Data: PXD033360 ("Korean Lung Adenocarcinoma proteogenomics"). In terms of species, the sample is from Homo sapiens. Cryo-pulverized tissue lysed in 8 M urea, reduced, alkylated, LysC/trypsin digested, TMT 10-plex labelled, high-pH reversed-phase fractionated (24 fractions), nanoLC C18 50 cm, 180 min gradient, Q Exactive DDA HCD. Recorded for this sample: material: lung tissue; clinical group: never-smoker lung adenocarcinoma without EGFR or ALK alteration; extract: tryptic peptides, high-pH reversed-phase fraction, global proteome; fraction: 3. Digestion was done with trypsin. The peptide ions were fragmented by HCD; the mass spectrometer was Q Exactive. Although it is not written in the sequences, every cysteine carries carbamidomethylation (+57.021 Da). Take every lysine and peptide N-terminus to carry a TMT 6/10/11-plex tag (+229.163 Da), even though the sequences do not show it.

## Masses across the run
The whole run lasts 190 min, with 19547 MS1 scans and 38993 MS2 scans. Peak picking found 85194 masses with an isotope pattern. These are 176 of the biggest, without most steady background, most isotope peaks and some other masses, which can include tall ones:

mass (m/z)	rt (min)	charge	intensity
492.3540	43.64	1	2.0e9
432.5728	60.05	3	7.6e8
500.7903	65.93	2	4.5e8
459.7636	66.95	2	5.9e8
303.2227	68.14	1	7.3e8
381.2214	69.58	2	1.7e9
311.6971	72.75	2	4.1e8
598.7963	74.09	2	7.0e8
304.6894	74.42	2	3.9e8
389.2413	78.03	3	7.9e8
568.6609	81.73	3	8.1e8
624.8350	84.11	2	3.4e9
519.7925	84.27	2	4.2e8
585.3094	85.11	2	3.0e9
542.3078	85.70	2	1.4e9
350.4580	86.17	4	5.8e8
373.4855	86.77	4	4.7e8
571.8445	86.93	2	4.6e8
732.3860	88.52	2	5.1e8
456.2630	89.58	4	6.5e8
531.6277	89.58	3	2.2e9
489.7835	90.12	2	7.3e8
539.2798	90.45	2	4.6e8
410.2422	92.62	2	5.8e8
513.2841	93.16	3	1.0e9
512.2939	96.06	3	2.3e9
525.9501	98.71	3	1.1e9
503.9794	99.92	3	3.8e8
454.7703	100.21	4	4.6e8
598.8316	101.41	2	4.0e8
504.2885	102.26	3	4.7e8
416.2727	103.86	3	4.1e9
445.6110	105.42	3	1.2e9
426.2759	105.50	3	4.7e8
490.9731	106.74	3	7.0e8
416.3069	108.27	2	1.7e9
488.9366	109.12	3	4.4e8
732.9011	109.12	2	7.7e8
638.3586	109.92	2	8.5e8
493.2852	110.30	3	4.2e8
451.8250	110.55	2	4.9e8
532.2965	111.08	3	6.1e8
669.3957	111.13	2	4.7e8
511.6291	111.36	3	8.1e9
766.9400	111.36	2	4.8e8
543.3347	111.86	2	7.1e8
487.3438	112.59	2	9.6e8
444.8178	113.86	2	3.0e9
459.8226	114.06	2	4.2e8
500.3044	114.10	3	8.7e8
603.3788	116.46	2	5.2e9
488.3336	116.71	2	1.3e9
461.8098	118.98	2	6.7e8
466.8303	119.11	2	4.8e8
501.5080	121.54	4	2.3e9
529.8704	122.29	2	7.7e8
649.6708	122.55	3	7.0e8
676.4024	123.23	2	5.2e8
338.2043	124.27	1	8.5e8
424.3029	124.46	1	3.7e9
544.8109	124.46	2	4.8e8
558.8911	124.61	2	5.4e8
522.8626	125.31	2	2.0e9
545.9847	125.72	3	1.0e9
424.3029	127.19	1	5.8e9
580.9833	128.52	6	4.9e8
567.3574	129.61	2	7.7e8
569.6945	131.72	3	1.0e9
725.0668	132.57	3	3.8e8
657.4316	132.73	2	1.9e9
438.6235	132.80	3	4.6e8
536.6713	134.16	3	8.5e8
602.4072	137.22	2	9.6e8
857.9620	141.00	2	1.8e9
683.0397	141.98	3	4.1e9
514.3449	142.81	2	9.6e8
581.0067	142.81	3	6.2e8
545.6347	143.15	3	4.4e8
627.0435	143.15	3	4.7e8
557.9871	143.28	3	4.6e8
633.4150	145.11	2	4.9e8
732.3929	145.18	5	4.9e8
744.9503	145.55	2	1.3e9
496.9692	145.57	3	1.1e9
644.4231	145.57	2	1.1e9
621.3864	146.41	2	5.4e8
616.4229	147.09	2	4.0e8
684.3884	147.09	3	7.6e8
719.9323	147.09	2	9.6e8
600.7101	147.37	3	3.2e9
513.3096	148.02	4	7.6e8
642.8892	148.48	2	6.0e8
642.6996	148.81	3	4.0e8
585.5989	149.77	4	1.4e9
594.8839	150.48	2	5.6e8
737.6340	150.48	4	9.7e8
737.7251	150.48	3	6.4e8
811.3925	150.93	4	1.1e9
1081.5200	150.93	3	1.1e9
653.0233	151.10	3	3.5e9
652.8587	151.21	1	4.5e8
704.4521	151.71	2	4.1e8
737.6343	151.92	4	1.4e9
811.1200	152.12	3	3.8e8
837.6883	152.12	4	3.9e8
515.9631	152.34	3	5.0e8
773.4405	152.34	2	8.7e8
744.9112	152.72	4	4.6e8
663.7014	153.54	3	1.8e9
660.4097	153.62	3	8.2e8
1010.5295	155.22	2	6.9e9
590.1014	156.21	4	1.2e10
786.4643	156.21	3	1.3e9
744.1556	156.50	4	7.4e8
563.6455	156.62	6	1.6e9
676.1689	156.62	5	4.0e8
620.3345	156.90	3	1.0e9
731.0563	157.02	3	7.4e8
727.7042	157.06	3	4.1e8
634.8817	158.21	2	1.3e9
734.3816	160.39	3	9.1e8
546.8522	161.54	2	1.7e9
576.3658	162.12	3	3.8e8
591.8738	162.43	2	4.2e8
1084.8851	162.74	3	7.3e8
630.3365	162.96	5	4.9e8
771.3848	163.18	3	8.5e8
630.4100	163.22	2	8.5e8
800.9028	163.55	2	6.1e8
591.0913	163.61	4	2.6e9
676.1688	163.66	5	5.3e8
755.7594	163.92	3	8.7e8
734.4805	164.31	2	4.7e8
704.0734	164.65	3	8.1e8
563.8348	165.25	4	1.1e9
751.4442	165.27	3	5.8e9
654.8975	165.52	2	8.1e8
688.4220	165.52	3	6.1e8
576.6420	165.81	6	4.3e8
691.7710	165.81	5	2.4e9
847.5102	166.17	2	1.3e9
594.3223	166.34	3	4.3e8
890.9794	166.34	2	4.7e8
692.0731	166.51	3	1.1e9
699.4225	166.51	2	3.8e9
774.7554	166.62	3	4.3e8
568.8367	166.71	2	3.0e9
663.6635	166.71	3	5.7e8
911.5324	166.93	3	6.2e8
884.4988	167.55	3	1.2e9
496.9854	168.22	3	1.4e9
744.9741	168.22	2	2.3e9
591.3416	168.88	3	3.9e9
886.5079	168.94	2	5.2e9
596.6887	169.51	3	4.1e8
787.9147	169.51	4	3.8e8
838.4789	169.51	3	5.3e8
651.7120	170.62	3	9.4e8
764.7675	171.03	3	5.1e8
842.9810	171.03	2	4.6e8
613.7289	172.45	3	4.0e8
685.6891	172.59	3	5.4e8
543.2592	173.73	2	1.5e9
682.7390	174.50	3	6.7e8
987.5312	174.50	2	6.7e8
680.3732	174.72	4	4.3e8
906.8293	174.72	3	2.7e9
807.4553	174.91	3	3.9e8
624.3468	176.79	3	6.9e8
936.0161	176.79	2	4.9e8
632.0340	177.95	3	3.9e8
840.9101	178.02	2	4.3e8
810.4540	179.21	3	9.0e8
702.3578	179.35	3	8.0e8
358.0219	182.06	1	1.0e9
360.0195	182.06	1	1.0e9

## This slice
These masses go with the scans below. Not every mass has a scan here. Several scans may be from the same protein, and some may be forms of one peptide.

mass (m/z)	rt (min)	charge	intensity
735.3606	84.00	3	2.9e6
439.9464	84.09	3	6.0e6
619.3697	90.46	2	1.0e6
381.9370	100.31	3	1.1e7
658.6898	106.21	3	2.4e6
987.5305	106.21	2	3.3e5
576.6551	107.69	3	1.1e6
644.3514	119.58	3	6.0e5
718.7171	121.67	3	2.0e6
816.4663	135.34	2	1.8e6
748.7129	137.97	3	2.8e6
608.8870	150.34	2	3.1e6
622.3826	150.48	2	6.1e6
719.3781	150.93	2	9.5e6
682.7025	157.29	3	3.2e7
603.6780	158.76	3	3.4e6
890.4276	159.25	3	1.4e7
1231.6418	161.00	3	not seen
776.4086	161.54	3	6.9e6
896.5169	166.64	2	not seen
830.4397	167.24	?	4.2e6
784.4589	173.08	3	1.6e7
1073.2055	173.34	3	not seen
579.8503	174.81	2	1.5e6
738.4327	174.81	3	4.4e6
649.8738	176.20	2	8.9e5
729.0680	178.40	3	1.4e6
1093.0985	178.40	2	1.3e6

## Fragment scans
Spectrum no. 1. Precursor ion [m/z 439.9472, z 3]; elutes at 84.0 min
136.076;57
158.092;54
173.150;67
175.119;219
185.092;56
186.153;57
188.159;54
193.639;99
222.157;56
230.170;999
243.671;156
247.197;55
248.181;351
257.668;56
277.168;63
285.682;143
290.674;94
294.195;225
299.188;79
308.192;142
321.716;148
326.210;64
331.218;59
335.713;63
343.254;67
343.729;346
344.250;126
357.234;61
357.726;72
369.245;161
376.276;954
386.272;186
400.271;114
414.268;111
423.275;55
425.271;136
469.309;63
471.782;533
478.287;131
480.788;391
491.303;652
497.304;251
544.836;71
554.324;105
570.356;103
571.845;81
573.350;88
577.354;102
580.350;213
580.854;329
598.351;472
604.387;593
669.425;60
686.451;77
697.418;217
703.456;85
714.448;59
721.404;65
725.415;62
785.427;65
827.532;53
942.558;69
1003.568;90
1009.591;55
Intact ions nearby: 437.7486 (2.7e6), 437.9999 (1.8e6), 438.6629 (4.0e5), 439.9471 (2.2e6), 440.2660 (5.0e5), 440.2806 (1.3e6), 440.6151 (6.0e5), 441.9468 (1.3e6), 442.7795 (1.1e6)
First choice: RQTVLDK (prob. 99%)
From: Vacuolar protein sorting-associated protein 37A (VPS37A, Q8NEZ2)
Peak annotations: [(193.64, "b1(2+)"), (230.17, "whole tag"), (257.67, "b2(2+)"), (299.19, "b3-18(2+)"), (308.19, "b3(2+)"), (357.73, "b4(2+)"), (376.28, "y1"), (386.27, "b1"), (414.27, "b5(2+)"), (471.78, "b6(2+)"), (491.30, "y2"), (497.30, "b2-17"), (598.35, "b3-17"), (604.39, "y3"), (686.45, "a4"), (697.42, "b4-17"), (703.46, "y4"), (714.45, "b4"), (827.53, "b5"), (942.56, "b6")]

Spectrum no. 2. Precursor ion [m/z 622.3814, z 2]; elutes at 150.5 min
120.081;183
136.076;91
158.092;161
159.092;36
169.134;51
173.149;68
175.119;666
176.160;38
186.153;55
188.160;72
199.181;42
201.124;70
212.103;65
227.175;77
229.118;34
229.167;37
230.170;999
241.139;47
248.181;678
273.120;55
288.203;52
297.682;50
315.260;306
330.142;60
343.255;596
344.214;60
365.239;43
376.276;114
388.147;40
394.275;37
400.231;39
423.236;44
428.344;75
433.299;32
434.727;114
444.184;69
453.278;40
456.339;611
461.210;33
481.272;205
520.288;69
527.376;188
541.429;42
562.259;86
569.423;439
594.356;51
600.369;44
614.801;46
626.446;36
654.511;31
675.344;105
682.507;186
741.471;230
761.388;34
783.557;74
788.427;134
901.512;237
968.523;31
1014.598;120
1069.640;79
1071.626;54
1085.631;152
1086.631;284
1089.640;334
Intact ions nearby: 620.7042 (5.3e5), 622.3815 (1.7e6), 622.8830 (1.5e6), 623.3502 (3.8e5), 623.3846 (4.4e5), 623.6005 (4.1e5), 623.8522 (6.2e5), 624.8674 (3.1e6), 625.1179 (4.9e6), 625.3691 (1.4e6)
First choice: LLLLTNGDR (prob. 99%)
From: N-acylneuraminate-9-phosphatase (NANP, Q8TBE9)
Peak annotations: [(158.09, "y1-17"), (175.12, "y1"), (199.18, "int LL-28"), (227.18, "int LL"), (230.17, "whole tag"), (273.12, "y2-17"), (315.26, "a1"), (330.14, "y3-17"), (343.26, "b1"), (388.15, "int TNGD"), (428.34, "a2"), (444.18, "y4-17"), (456.34, "b2"), (461.21, "y4"), (541.43, "a3"), (562.26, "y5"), (569.42, "b3"), (654.51, "a4"), (675.34, "y6"), (682.51, "b4"), (783.56, "b5"), (788.43, "y7"), (901.51, "y8"), (1069.64, "b8")]

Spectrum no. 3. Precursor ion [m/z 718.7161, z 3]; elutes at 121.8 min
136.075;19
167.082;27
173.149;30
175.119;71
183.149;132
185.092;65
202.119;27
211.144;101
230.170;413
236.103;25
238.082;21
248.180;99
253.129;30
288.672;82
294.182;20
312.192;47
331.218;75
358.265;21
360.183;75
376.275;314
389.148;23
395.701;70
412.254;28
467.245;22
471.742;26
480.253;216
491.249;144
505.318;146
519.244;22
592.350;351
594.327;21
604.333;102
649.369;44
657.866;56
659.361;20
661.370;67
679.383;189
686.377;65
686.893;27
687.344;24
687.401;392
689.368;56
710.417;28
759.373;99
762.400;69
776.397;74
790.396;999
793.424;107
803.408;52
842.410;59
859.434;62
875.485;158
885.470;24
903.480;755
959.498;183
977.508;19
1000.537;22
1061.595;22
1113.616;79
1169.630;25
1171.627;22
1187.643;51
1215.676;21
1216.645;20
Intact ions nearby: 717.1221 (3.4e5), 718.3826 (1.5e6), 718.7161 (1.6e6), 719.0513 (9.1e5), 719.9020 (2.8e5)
First choice: TCIDALPLTM[Oxidation]NSSEK (prob. 90%)
From: Metalloreductase STEAP4 (STEAP4, Q687X5)
Peak annotations: [(183.15, "int LP-28"), (211.14, "int LP"), (230.17, "whole tag"), (294.18, "int PLT-18"), (312.19, "int PLT"), (331.22, "b1"), (358.27, "y1-18"), (376.28, "y1"), (389.15, "int CID"), (491.25, "b2"), (505.32, "y2"), (592.35, "y3"), (604.33, "b3"), (661.37, "y4-18"), (679.38, "y4"), (762.40, "a5"), (776.40, "y5-17"), (790.40, "b5"), (793.42, "y5"), (875.49, "a6"), (885.47, "b6-18"), (903.48, "b6"), (977.51, "y7-64"), (1000.54, "b7"), (1113.62, "b8"), (1187.64, "y9-64")]

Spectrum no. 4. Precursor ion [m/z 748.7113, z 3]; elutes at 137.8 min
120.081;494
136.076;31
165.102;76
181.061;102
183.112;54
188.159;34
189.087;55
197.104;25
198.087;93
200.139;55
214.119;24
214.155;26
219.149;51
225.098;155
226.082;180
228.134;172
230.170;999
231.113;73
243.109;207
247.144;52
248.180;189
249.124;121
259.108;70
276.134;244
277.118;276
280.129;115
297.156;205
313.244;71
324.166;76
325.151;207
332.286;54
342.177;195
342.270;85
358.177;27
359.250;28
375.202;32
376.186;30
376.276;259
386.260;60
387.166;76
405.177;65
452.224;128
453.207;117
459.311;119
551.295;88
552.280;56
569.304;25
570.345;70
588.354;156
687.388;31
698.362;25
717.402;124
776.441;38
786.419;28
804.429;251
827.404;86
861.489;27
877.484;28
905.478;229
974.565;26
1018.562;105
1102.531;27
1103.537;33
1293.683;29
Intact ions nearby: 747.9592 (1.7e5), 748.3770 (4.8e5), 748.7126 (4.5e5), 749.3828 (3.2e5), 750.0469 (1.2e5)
First choice: unknown

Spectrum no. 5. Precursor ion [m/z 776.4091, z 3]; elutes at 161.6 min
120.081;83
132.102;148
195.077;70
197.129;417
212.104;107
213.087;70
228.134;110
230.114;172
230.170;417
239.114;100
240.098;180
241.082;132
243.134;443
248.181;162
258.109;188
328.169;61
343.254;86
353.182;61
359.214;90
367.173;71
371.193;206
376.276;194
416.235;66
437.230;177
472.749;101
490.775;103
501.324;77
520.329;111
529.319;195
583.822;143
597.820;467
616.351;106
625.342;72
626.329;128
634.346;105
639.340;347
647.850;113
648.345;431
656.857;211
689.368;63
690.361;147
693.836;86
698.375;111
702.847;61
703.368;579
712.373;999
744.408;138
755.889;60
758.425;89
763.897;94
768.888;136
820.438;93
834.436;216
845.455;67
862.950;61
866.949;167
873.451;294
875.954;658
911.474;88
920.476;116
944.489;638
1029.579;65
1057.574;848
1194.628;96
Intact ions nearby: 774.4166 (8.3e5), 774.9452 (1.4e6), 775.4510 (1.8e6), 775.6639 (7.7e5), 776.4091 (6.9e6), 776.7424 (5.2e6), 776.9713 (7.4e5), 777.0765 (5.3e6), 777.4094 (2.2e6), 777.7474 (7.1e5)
First choice: EGISQEALHTQMLTAVQEI (prob. 99%)
From: Talin-1 (TLN1, Q9Y490)
Peak annotations: [(132.10, "y1"), (212.10, "int TQ-18"), (228.13, "int VQ"), (230.11, "int TQ"), (230.17, "whole tag"), (239.11, "int HT"), (240.10, "int QE-18"), (243.13, "y2-18"), (258.11, "int QE"), (359.21, "b1"), (367.17, "int HTQ"), (371.19, "y3-18"), (416.24, "b2"), (501.32, "a3"), (529.32, "b3"), (597.82, "b9(2+)"), (616.35, "b4"), (639.34, "b10-18(2+)"), (648.35, "b10(2+)"), (703.37, "b11-18(2+)"), (712.37, "b11(2+)"), (744.41, "b5"), (768.89, "b12-18(2+)"), (834.44, "b13(2+)"), (845.46, "a6"), (873.45, "b6"), (875.95, "b14-18(2+)"), (911.47, "b15-18(2+)"), (920.48, "b15(2+)"), (944.49, "b7"), (1029.58, "a8"), (1057.57, "b8"), (1194.63, "b9")]

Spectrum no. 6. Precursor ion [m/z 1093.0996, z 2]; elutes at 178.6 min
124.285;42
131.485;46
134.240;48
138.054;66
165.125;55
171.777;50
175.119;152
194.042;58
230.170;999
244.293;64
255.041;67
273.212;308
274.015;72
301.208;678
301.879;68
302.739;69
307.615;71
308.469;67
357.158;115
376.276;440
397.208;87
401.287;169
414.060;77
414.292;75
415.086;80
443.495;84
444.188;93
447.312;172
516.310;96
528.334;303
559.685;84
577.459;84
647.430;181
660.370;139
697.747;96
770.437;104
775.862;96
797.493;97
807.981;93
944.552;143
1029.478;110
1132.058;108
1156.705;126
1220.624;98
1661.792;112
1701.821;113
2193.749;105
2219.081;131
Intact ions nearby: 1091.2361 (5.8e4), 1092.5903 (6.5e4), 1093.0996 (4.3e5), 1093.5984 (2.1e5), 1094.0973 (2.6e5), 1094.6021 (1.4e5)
First choice: AINCPEDIVFPALDILR (prob. 99%)
From: Phospholipase A-2-activating protein (PLAA, Q9Y263)
Peak annotations: [(175.12, "y1"), (230.17, "whole tag"), (273.21, "a1"), (301.21, "b1"), (397.21, "int PALD"), (401.29, "y3"), (414.29, "b2"), (516.31, "y4"), (528.33, "b3"), (797.49, "y7"), (944.55, "y8"), (1029.48, "b7"), (1156.71, "y10")]

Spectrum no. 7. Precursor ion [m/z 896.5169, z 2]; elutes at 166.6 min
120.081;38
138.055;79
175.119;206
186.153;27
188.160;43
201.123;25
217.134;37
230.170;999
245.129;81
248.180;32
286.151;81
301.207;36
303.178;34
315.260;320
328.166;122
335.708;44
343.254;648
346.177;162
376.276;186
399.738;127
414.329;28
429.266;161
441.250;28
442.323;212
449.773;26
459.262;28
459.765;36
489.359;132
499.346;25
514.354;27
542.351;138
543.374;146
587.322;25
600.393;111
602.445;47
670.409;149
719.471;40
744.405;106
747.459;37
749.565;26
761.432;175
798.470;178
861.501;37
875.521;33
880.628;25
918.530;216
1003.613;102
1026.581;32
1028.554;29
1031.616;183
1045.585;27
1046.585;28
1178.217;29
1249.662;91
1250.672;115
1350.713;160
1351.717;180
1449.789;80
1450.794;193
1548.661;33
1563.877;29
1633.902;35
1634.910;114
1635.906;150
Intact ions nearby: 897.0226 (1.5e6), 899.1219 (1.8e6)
First choice: IVTGFNGIPFTIQR (prob. 99%)
From: Serine/threonine-protein phosphatase 4 regulatory subunit 2 (PPP4R2, Q9NY27)
Peak annotations: [(120.08, "imm. F"), (175.12, "y1"), (201.12, "int VT"), (217.13, "int PF-28"), (230.17, "whole tag"), (245.13, "int PF"), (286.15, "y2-17"), (303.18, "y2"), (315.26, "a1"), (328.17, "int PFT-18"), (343.25, "b1"), (346.18, "int PFT"), (414.33, "a2"), (442.32, "b2"), (459.26, "int IPFT"), (543.37, "b3"), (587.32, "int PFTIQ"), (600.39, "b4"), (719.47, "a5"), (744.41, "y6-17"), (747.46, "b5"), (761.43, "y6"), (861.50, "b6"), (918.53, "b7"), (1003.61, "a8"), (1028.55, "y9-17"), (1031.62, "b8"), (1045.59, "y9"), (1046.59, "y9 13C"), (1249.66, "y11"), (1250.67, "y11 13C"), (1350.71, "y12"), (1351.72, "y12 13C"), (1449.79, "y13")]

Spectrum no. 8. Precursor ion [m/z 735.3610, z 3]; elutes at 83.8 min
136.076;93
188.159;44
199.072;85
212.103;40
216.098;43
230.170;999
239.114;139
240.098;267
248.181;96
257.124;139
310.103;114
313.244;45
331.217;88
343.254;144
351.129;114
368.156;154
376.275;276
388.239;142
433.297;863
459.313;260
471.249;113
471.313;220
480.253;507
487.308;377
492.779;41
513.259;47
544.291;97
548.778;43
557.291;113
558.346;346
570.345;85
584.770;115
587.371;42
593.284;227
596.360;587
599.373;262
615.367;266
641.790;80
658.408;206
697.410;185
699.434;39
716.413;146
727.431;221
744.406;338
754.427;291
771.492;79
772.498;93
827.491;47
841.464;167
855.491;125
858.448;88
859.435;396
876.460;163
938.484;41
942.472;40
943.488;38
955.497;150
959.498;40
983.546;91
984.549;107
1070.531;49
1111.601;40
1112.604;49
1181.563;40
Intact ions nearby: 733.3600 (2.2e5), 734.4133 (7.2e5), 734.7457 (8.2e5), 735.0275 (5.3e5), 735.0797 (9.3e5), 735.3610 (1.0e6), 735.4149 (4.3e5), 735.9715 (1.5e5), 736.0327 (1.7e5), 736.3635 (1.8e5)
First choice: TGVAGEDM[Oxidation]QDNSGTYGK (prob. 90%)
From: Protein kinase C delta type (PRKCD, Q05655)
Peak annotations: [(136.08, "imm. Y"), (230.17, "whole tag"), (331.22, "b1"), (376.28, "y1"), (388.24, "b2"), (433.30, "y2"), (459.31, "a3"), (487.31, "b3"), (558.35, "b4"), (587.37, "a5"), (596.36, "y3"), (615.37, "b5"), (697.41, "y4"), (716.41, "a6"), (744.41, "b6"), (754.43, "y5"), (841.46, "y6"), (859.44, "b7"), (938.48, "y7-17"), (942.47, "b8-64"), (955.50, "y7"), (1070.53, "y8"), (1181.56, "y9-17")]

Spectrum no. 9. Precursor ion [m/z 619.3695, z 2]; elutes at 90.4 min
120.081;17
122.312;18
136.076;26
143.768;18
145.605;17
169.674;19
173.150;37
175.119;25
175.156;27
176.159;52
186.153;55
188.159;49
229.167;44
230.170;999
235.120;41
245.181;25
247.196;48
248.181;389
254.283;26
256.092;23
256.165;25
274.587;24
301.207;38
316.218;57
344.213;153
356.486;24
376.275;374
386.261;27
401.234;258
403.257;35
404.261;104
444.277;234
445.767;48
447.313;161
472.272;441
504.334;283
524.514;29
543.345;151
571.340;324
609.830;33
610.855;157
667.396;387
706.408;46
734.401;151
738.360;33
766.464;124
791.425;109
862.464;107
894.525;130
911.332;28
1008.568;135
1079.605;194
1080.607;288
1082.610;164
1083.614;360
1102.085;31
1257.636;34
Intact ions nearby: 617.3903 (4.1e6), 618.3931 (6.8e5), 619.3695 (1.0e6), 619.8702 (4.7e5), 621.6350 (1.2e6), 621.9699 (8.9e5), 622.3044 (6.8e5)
First choice: NGAVYGAK (prob. 99%)
From: Peroxisomal membrane protein 4 (PXMP4, Q9Y6I8)
Peak annotations: [(136.08, "imm. Y"), (230.17, "whole tag"), (316.22, "a1"), (344.21, "b1"), (376.28, "y1"), (401.23, "b2"), (444.28, "a3"), (447.31, "y2"), (472.27, "b3"), (504.33, "y3"), (543.35, "a4"), (571.34, "b4"), (610.86, "parent-17(2+)"), (667.40, "y4"), (706.41, "a5"), (734.40, "b5"), (766.46, "y5"), (791.43, "b6"), (862.46, "b7"), (894.53, "y7")]

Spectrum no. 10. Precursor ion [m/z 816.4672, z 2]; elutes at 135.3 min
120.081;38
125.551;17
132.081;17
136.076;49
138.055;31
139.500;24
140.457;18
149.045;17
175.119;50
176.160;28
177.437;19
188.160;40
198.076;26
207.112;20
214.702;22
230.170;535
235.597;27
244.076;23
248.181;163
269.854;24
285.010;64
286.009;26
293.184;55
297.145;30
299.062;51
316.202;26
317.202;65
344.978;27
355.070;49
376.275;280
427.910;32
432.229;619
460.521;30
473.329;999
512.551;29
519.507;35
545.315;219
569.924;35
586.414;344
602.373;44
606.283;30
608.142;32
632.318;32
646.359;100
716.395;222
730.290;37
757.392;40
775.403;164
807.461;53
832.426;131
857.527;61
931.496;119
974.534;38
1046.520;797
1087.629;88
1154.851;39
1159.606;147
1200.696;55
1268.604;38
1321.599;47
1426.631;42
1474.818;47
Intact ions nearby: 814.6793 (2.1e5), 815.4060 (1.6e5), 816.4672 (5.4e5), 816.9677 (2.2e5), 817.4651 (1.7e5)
First choice: SDITEGVDIPK (prob. 99%)
From: Integrator complex subunit 12 (INTS12, Q96CB8)
Peak annotations: [(230.17, "whole tag"), (317.20, "b1"), (376.28, "y1"), (432.23, "b2"), (473.33, "y2"), (545.32, "b3"), (586.41, "y3"), (646.36, "b4"), (757.39, "b5-18"), (775.40, "b5"), (807.46, "parent-18(2+)"), (832.43, "b6"), (857.53, "y6"), (931.50, "b7"), (1046.52, "b8"), (1087.63, "y8"), (1159.61, "b9"), (1200.70, "y9")]

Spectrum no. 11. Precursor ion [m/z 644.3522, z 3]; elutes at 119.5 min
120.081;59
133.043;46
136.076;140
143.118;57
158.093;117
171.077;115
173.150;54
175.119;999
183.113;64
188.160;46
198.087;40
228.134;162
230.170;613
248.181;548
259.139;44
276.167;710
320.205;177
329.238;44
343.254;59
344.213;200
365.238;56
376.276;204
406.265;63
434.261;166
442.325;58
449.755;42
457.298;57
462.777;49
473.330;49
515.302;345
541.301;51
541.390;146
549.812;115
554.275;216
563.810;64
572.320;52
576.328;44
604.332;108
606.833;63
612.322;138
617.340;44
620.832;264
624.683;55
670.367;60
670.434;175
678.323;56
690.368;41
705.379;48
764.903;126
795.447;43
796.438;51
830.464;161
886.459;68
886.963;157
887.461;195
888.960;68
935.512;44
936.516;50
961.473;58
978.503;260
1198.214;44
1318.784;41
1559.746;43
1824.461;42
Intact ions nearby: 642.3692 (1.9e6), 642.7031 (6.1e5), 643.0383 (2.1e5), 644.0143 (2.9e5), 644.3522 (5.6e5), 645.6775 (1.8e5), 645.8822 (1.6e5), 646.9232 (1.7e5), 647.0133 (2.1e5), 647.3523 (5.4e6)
First choice: no reliable match

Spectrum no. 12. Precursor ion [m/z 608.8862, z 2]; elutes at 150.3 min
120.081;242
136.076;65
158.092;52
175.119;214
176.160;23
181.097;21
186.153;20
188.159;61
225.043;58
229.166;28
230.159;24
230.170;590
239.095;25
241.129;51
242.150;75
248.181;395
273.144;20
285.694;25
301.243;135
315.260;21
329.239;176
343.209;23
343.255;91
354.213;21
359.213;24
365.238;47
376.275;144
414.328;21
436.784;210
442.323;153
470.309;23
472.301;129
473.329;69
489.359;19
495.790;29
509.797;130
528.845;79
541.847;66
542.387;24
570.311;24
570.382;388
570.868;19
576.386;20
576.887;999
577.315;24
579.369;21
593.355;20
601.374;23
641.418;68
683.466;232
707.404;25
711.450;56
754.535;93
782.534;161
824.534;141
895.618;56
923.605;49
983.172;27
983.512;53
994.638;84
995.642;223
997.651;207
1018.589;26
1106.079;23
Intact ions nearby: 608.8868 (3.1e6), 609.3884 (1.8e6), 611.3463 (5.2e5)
First choice: VIQIVLM[Oxidation]R (prob. 99%)
From: Protein kinase C delta type (PRKCD, Q05655)
Peak annotations: [(158.09, "y1-17"), (175.12, "y1"), (230.17, "whole tag"), (301.24, "a1"), (329.24, "b1"), (414.33, "a2"), (442.32, "b2"), (470.31, "y4-64"), (542.39, "a3"), (570.38, "b3"), (576.89, "parent-64(2+)"), (683.47, "b4"), (711.45, "y6-64"), (754.54, "a5"), (782.53, "b5"), (824.53, "y7-64"), (895.62, "b6")]

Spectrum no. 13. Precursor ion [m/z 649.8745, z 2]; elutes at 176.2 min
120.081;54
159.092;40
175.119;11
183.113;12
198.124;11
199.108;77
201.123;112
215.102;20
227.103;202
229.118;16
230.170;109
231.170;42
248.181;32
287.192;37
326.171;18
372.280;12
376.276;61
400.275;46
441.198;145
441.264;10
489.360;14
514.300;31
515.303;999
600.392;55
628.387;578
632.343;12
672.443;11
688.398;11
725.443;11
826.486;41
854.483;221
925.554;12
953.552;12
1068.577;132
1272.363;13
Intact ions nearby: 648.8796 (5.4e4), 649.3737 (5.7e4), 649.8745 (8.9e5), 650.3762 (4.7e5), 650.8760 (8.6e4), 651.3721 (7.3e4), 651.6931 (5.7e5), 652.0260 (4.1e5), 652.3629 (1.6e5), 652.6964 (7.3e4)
First choice: GLDIPEVDLV (prob. 99%)
From: Nucleolar RNA helicase 2 (DDX21, Q9NR30) (or a close relative)
Peak annotations: [(199.11, "int PE-28"), (201.12, "int LD-28"), (215.10, "int VD"), (227.10, "int PE"), (229.12, "int LD"), (230.17, "whole tag"), (231.17, "y2"), (287.19, "b1"), (326.17, "int DIP"), (372.28, "a2"), (400.28, "b2"), (441.20, "int PEVD"), (515.30, "b3"), (600.39, "a4"), (628.39, "b4"), (725.44, "b5"), (826.49, "a6"), (854.48, "b6"), (925.55, "a7"), (953.55, "b7"), (1068.58, "b8")]

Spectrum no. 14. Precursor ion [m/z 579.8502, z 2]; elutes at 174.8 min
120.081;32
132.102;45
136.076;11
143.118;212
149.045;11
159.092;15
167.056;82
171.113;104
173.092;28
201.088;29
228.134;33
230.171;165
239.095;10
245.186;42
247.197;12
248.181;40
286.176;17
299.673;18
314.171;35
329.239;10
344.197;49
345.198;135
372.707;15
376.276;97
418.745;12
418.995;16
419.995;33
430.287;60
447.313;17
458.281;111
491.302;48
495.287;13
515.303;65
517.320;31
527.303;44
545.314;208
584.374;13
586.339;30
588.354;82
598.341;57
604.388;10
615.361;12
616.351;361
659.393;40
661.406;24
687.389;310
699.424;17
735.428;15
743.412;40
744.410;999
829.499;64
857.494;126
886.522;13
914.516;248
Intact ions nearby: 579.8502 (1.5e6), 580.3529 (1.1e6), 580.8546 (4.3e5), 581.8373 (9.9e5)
First choice: DLSAAGIGLL (prob. 99%)
From: Matrin-3 (MATR3, P43243)
Peak annotations: [(132.10, "y1"), (143.12, "int GI-28"), (171.11, "int GI"), (228.13, "int GIG"), (230.17, "whole tag"), (245.19, "y2"), (345.20, "b1"), (430.29, "a2"), (458.28, "b2"), (517.32, "a3"), (527.30, "b3-18"), (545.31, "b3"), (588.35, "a4"), (598.34, "b4-18"), (616.35, "b4"), (659.39, "a5"), (687.39, "b5"), (744.41, "b6"), (829.50, "a7"), (857.49, "b7"), (886.52, "a8"), (914.52, "b8")]

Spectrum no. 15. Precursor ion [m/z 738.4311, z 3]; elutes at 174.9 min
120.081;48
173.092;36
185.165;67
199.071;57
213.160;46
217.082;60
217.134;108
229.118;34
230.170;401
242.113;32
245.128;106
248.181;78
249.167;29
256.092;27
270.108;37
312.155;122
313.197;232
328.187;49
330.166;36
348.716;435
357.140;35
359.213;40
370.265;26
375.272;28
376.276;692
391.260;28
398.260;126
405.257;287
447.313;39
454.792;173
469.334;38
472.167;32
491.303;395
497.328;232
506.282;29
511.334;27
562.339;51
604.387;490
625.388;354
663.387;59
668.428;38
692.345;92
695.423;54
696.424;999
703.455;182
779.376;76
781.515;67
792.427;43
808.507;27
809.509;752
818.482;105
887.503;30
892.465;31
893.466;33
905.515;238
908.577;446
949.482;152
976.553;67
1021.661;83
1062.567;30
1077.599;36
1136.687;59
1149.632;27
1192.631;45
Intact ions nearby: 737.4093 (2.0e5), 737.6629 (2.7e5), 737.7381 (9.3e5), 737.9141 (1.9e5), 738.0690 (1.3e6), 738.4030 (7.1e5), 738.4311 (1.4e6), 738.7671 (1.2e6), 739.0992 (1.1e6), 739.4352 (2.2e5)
First choice: PAVQAIVLDTASDVLDK (prob. 99%)
From: Talin-1 (TLN1, Q9Y490)
Peak annotations: [(173.09, "int TA"), (185.17, "int IV-28"), (199.07, "int DT-18"), (213.16, "int IV"), (217.08, "int DT"), (229.12, "int LD"), (230.17, "whole tag"), (312.16, "int LDT-18"), (328.19, "int VLD"), (330.17, "int LDT"), (370.27, "a2"), (376.28, "y1"), (398.26, "b2"), (469.33, "a3"), (491.30, "y2"), (497.33, "b3"), (604.39, "y3"), (625.39, "b4"), (668.43, "a5"), (696.42, "b5"), (703.46, "y4"), (781.52, "a6"), (809.51, "b6"), (818.48, "y5"), (887.50, "y6-18"), (905.52, "y6"), (908.58, "b7"), (976.55, "y7"), (1021.66, "b8"), (1077.60, "y8"), (1136.69, "b9"), (1192.63, "y9")]

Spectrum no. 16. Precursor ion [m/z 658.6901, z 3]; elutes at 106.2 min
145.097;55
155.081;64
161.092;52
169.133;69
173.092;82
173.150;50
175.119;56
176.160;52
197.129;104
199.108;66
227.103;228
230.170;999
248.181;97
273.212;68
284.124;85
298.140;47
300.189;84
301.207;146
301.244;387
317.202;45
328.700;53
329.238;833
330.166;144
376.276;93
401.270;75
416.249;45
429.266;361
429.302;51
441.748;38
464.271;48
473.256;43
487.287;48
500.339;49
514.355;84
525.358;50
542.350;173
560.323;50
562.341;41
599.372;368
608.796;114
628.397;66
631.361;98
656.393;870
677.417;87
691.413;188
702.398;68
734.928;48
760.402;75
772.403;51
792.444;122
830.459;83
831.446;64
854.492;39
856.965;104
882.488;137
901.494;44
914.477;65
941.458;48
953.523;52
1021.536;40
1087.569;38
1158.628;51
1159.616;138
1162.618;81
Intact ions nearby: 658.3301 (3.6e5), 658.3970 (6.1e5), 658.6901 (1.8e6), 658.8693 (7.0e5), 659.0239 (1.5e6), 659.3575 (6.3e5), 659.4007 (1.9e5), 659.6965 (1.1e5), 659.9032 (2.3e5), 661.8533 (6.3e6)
First choice: AQLGGPEAAKSDETAA (prob. 99%)
From: Heat shock protein beta-1 (HSPB1, P04792)
Peak annotations: [(161.09, "y2"), (230.17, "whole tag"), (273.21, "a1"), (284.12, "int GPE"), (298.14, "int PEA"), (301.21, "b1"), (401.27, "a2"), (429.27, "b2"), (500.34, "int AAK"), (514.36, "a3"), (542.35, "b3"), (560.32, "int KSD"), (599.37, "b4"), (628.40, "a5"), (631.36, "int AKSD"), (656.39, "b5"), (691.41, "b10(2+)"), (734.93, "b11(2+)"), (792.44, "b12(2+)"), (854.49, "a7"), (856.97, "b13(2+)"), (882.49, "b7"), (953.52, "b8"), (1021.54, "y8")]

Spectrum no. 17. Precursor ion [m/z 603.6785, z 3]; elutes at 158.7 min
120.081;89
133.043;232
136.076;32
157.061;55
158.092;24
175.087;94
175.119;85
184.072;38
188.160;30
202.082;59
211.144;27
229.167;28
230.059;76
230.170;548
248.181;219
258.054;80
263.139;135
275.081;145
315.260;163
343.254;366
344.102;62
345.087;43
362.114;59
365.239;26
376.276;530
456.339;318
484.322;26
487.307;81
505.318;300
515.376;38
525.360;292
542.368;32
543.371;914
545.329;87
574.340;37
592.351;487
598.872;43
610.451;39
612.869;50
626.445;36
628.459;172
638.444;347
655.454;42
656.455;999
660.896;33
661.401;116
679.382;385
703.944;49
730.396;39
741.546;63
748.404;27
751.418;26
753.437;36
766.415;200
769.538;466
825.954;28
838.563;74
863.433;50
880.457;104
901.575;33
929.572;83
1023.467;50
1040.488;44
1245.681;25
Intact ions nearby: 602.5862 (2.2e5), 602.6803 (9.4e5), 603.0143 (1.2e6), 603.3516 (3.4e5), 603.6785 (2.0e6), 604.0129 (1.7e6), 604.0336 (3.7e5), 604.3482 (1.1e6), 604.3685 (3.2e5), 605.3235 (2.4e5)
First choice: ILSLICNSSSEK (prob. 99%)
From: Phospholipase A-2-activating protein (PLAA, Q9Y263)
Peak annotations: [(133.04, "imm. C(cam)"), (184.07, "int NS-18"), (202.08, "int NS"), (230.17, "whole tag"), (275.08, "int CN"), (315.26, "a1"), (343.25, "b1"), (344.10, "int CNS-18"), (362.11, "int CNS"), (376.28, "y1"), (456.34, "b2"), (487.31, "y2-18"), (505.32, "y2"), (515.38, "a3"), (525.36, "b3-18"), (543.37, "b3"), (574.34, "y3-18"), (592.35, "y3"), (628.46, "a4"), (638.44, "b4-18"), (656.46, "b4"), (679.38, "y4"), (741.55, "a5"), (748.40, "y5-18"), (766.42, "y5"), (769.54, "b5"), (863.43, "y6-17"), (880.46, "y6"), (901.58, "a6"), (929.57, "b6"), (1023.47, "y7-17"), (1040.49, "y7")]

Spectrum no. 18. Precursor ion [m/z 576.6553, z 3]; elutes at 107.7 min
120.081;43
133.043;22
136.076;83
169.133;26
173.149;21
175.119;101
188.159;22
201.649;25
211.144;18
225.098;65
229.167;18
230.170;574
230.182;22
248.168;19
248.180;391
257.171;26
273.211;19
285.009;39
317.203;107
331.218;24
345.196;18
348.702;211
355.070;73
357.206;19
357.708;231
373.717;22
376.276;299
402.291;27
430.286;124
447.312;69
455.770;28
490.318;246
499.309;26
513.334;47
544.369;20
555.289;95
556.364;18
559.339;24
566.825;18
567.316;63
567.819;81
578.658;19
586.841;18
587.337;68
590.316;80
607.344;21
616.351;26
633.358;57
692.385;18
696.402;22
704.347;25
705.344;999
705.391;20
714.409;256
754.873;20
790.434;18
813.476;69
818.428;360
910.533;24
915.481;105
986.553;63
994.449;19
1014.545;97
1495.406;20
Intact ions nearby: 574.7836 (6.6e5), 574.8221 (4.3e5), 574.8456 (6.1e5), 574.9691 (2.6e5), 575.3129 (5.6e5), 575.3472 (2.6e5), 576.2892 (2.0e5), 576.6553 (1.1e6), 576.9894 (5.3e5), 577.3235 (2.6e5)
First choice: SICDLPVHSNK (prob. 99%)
From: Matrin-3 (MATR3, P43243)
Peak annotations: [(133.04, "imm. C(cam)"), (211.14, "int LP"), (225.10, "int HS"), (230.17, "whole tag"), (317.20, "b1"), (348.70, "y4-18(2+)"), (357.71, "y4(2+)"), (376.28, "y1"), (402.29, "a2"), (430.29, "b2"), (455.77, "y6(2+)"), (490.32, "y2"), (559.34, "y3-18"), (590.32, "b3"), (696.40, "y4-18"), (705.34, "b4"), (714.41, "y4"), (790.43, "a5"), (813.48, "y5"), (818.43, "b5"), (910.53, "y6"), (915.48, "b6"), (986.55, "a7"), (1014.55, "b7")]

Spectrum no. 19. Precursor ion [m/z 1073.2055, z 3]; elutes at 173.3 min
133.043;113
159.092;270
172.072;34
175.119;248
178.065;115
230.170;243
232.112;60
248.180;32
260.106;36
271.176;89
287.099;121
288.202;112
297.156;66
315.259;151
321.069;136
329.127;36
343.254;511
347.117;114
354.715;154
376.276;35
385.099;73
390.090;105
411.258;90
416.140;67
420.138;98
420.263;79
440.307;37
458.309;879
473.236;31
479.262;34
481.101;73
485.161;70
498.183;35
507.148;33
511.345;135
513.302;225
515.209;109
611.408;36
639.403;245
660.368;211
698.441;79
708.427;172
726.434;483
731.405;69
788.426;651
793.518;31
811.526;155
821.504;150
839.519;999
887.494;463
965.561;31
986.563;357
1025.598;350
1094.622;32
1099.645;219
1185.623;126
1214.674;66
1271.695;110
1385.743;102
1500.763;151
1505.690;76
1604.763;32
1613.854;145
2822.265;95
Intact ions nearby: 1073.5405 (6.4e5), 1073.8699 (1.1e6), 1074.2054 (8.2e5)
First choice: LPAQSIWCCCVLDNGDIVVGASDGIIR (prob. 99%)
From: Phospholipase A-2-activating protein (PLAA, Q9Y263)
Peak annotations: [(133.04, "imm. C(cam)"), (159.09, "imm. W"), (172.07, "int NG"), (175.12, "y1"), (230.17, "whole tag"), (232.11, "int CV-28"), (260.11, "int CV"), (271.18, "y2-17"), (287.10, "int DNG"), (288.20, "y2"), (297.16, "int PAQ"), (315.26, "a1"), (321.07, "int CC"), (343.25, "b1"), (347.12, "int WC"), (420.14, "int CCV"), (440.31, "b2"), (458.31, "y4"), (481.10, "int CCC"), (507.15, "int WCC"), (511.35, "b3"), (611.41, "a4"), (639.40, "b4"), (660.37, "y6"), (698.44, "a5"), (708.43, "b5-18"), (726.43, "b5"), (731.41, "y7"), (788.43, "y8"), (811.53, "a6"), (821.50, "b6-18"), (839.52, "b6"), (887.49, "y9"), (986.56, "y10"), (1025.60, "b7"), (1099.65, "y11"), (1185.62, "b8"), (1214.67, "y12"), (1271.70, "y13"), (1385.74, "y14"), (1500.76, "y15"), (1505.69, "b10"), (1604.76, "b11"), (1613.85, "y16")]

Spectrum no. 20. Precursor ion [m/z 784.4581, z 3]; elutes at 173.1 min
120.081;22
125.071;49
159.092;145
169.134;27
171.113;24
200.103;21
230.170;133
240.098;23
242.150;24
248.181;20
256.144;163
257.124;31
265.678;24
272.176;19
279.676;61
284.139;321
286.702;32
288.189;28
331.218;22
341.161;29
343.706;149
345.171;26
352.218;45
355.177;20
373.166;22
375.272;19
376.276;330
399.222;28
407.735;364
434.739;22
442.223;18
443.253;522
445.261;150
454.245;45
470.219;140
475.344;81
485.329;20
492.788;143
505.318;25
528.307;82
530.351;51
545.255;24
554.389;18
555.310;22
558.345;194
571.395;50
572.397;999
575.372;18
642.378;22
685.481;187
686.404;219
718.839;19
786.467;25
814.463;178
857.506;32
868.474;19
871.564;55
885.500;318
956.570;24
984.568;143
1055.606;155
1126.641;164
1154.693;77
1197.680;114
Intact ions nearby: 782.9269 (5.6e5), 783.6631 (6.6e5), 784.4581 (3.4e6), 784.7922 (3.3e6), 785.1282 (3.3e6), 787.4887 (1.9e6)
First choice: TNIQQAVAAAPWWLPVK (prob. 99%)
From: Formylglycine-generating enzyme (SUMF1, Q8NBK3)
Peak annotations: [(159.09, "imm. W"), (171.11, "int AV"), (200.10, "int QA"), (230.17, "whole tag"), (242.15, "int IQ"), (256.14, "int PW-28"), (257.12, "int QQ"), (284.14, "int PW"), (286.70, "y3(2+)"), (331.22, "b1"), (345.17, "int WW-28"), (355.18, "int APW"), (373.17, "int WW"), (376.28, "y1"), (445.26, "b2"), (470.22, "int PWW"), (475.34, "y2"), (530.35, "a3"), (554.39, "y3-18"), (558.35, "b3"), (572.40, "y3"), (685.48, "y4"), (686.40, "b4"), (786.47, "a5"), (814.46, "b5"), (857.51, "a6"), (868.47, "b6-17"), (871.56, "y5"), (885.50, "b6"), (956.57, "a7"), (984.57, "b7"), (1055.61, "b8"), (1126.64, "b9"), (1154.69, "y7"), (1197.68, "b10")]

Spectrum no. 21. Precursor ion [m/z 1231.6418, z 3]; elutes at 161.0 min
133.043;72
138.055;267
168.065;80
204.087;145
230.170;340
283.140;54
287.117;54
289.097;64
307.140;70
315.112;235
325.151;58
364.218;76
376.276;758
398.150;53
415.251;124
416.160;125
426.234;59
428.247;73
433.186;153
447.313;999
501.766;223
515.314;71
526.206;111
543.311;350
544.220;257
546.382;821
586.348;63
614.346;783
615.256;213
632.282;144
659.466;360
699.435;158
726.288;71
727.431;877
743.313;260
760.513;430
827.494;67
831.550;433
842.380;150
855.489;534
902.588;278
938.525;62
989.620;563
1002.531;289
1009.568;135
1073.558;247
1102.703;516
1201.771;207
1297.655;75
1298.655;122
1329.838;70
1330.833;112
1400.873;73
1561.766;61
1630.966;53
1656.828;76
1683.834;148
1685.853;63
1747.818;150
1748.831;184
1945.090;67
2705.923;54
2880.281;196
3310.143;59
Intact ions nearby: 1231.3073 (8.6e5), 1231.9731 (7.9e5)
First choice: ANQAIQM[Oxidation]ACQSLGEPGCTQAQVLSAATIVAK with an M+2 precursor (prob. 98%)
From: Talin-1 (TLN1, Q9Y490)
Peak annotations: [(133.04, "imm. C(cam)"), (230.17, "whole tag"), (289.10, "int CQ"), (315.11, "int PGC"), (376.28, "y1"), (415.25, "b2"), (416.16, "int PGCT"), (428.25, "int QVLS"), (447.31, "y2"), (515.31, "a3"), (543.31, "b3"), (544.22, "int PGCTQ"), (546.38, "y3"), (586.35, "a4"), (614.35, "b4"), (615.26, "int PGCTQA"), (659.47, "y4"), (699.44, "a5"), (727.43, "b5"), (760.51, "y5"), (827.49, "a6"), (831.55, "y6"), (855.49, "b6"), (902.59, "y7"), (938.53, "b7-64"), (989.62, "y8"), (1002.53, "b7"), (1009.57, "b8-64"), (1073.56, "b8"), (1102.70, "y9"), (1201.77, "y10"), (1297.66, "b10-64"), (1298.66, "b10-64 13C"), (1329.84, "y11"), (1330.83, "y11 13C"), (1400.87, "y12"), (1561.77, "b12"), (1683.83, "b14-64"), (1747.82, "b14"), (1748.83, "b14 13C")]

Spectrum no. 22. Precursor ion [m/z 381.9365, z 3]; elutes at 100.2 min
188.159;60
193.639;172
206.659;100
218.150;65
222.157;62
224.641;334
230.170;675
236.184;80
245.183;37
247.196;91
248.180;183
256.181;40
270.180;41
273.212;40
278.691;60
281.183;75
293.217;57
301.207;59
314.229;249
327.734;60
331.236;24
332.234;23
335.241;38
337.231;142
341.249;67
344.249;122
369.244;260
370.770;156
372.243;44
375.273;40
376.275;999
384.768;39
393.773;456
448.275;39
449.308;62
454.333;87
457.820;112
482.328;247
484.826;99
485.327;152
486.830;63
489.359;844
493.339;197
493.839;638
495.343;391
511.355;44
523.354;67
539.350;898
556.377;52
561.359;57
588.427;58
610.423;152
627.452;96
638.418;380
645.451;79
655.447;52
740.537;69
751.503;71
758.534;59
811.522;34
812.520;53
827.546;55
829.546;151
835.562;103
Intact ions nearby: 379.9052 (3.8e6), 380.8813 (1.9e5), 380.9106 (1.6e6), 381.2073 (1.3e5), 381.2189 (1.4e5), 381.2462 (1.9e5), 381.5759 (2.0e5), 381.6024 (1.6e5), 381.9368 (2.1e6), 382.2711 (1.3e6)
First choice: AALAVLK (prob. 50%)
From: Peroxisomal membrane protein 4 (PXMP4, Q9Y6I8) (or a close relative), if the peptide is right
Peak annotations: [(230.17, "whole tag"), (245.18, "y2(2+)"), (273.21, "a1"), (301.21, "b1"), (344.25, "a2"), (372.24, "b2"), (376.28, "y1"), (485.33, "b3"), (489.36, "y2"), (588.43, "y3")]

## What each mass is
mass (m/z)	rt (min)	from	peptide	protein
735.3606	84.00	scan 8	TGVAGEDM[Oxidation]QDNSGTYGK	PRKCD
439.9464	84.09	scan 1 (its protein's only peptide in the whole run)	RQTVLDK	VPS37A (rests on one peptide)
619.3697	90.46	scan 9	NGAVYGAK	PXMP4
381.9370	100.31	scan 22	AALAVLK (uncertain)	PXMP4 (or a close relative), if the peptide is right
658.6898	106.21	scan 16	AQLGGPEAAKSDETAA	HSPB1
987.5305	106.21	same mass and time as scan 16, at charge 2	AQLGGPEAAKSDETAA	HSPB1
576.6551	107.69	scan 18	SICDLPVHSNK	MATR3
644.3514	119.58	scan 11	not assigned	-
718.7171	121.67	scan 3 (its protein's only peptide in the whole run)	TCIDALPLTM[Oxidation]NSSEK	STEAP4 (rests on one peptide)
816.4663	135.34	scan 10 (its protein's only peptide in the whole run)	SDITEGVDIPK	INTS12 (rests on one peptide)
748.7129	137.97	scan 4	not assigned	-
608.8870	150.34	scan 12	VIQIVLM[Oxidation]R	PRKCD
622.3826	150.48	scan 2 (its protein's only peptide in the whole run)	LLLLTNGDR	NANP (rests on one peptide)
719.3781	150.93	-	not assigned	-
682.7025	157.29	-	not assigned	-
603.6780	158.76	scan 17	ILSLICNSSSEK	PLAA
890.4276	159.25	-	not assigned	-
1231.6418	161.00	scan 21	ANQAIQM[Oxidation]ACQSLGEPGCTQAQVLSAATIVAK with an M+2 precursor	TLN1
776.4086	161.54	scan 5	EGISQEALHTQMLTAVQEI	TLN1
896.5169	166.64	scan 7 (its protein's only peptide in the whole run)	IVTGFNGIPFTIQR	PPP4R2 (rests on one peptide)
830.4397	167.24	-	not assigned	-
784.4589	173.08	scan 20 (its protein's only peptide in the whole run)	TNIQQAVAAAPWWLPVK	SUMF1 (rests on one peptide)
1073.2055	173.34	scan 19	LPAQSIWCCCVLDNGDIVVGASDGIIR	PLAA
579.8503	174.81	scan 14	DLSAAGIGLL	MATR3
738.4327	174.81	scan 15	PAVQAIVLDTASDVLDK	TLN1
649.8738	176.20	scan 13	GLDIPEVDLV	DDX21 (or a close relative)
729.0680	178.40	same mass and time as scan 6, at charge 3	AINCPEDIVFPALDILR	PLAA
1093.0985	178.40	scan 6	AINCPEDIVFPALDILR	PLAA

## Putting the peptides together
- Scans 5, 15 and 21: 3 peptides of Talin-1 (TLN1, Q9Y490). These scans cover residues 1145-1161, 1470-1500 and 1691-1709 of its 2541 residues.
- Scans 6, 17 and 19: 3 peptides of Phospholipase A-2-activating protein (PLAA, Q9Y263). These scans cover residues 269-295, 579-590 and 602-618 of its 795 residues.
- Scans 8 and 12: 2 peptides of Protein kinase C delta type (PRKCD, Q05655). These scans cover residues 68-75 and 320-336 of its 676 residues.
- Scans 14 and 18: 2 peptides of Matrin-3 (MATR3, P43243). These scans cover residues 20-29 and 294-304 of its 847 residues.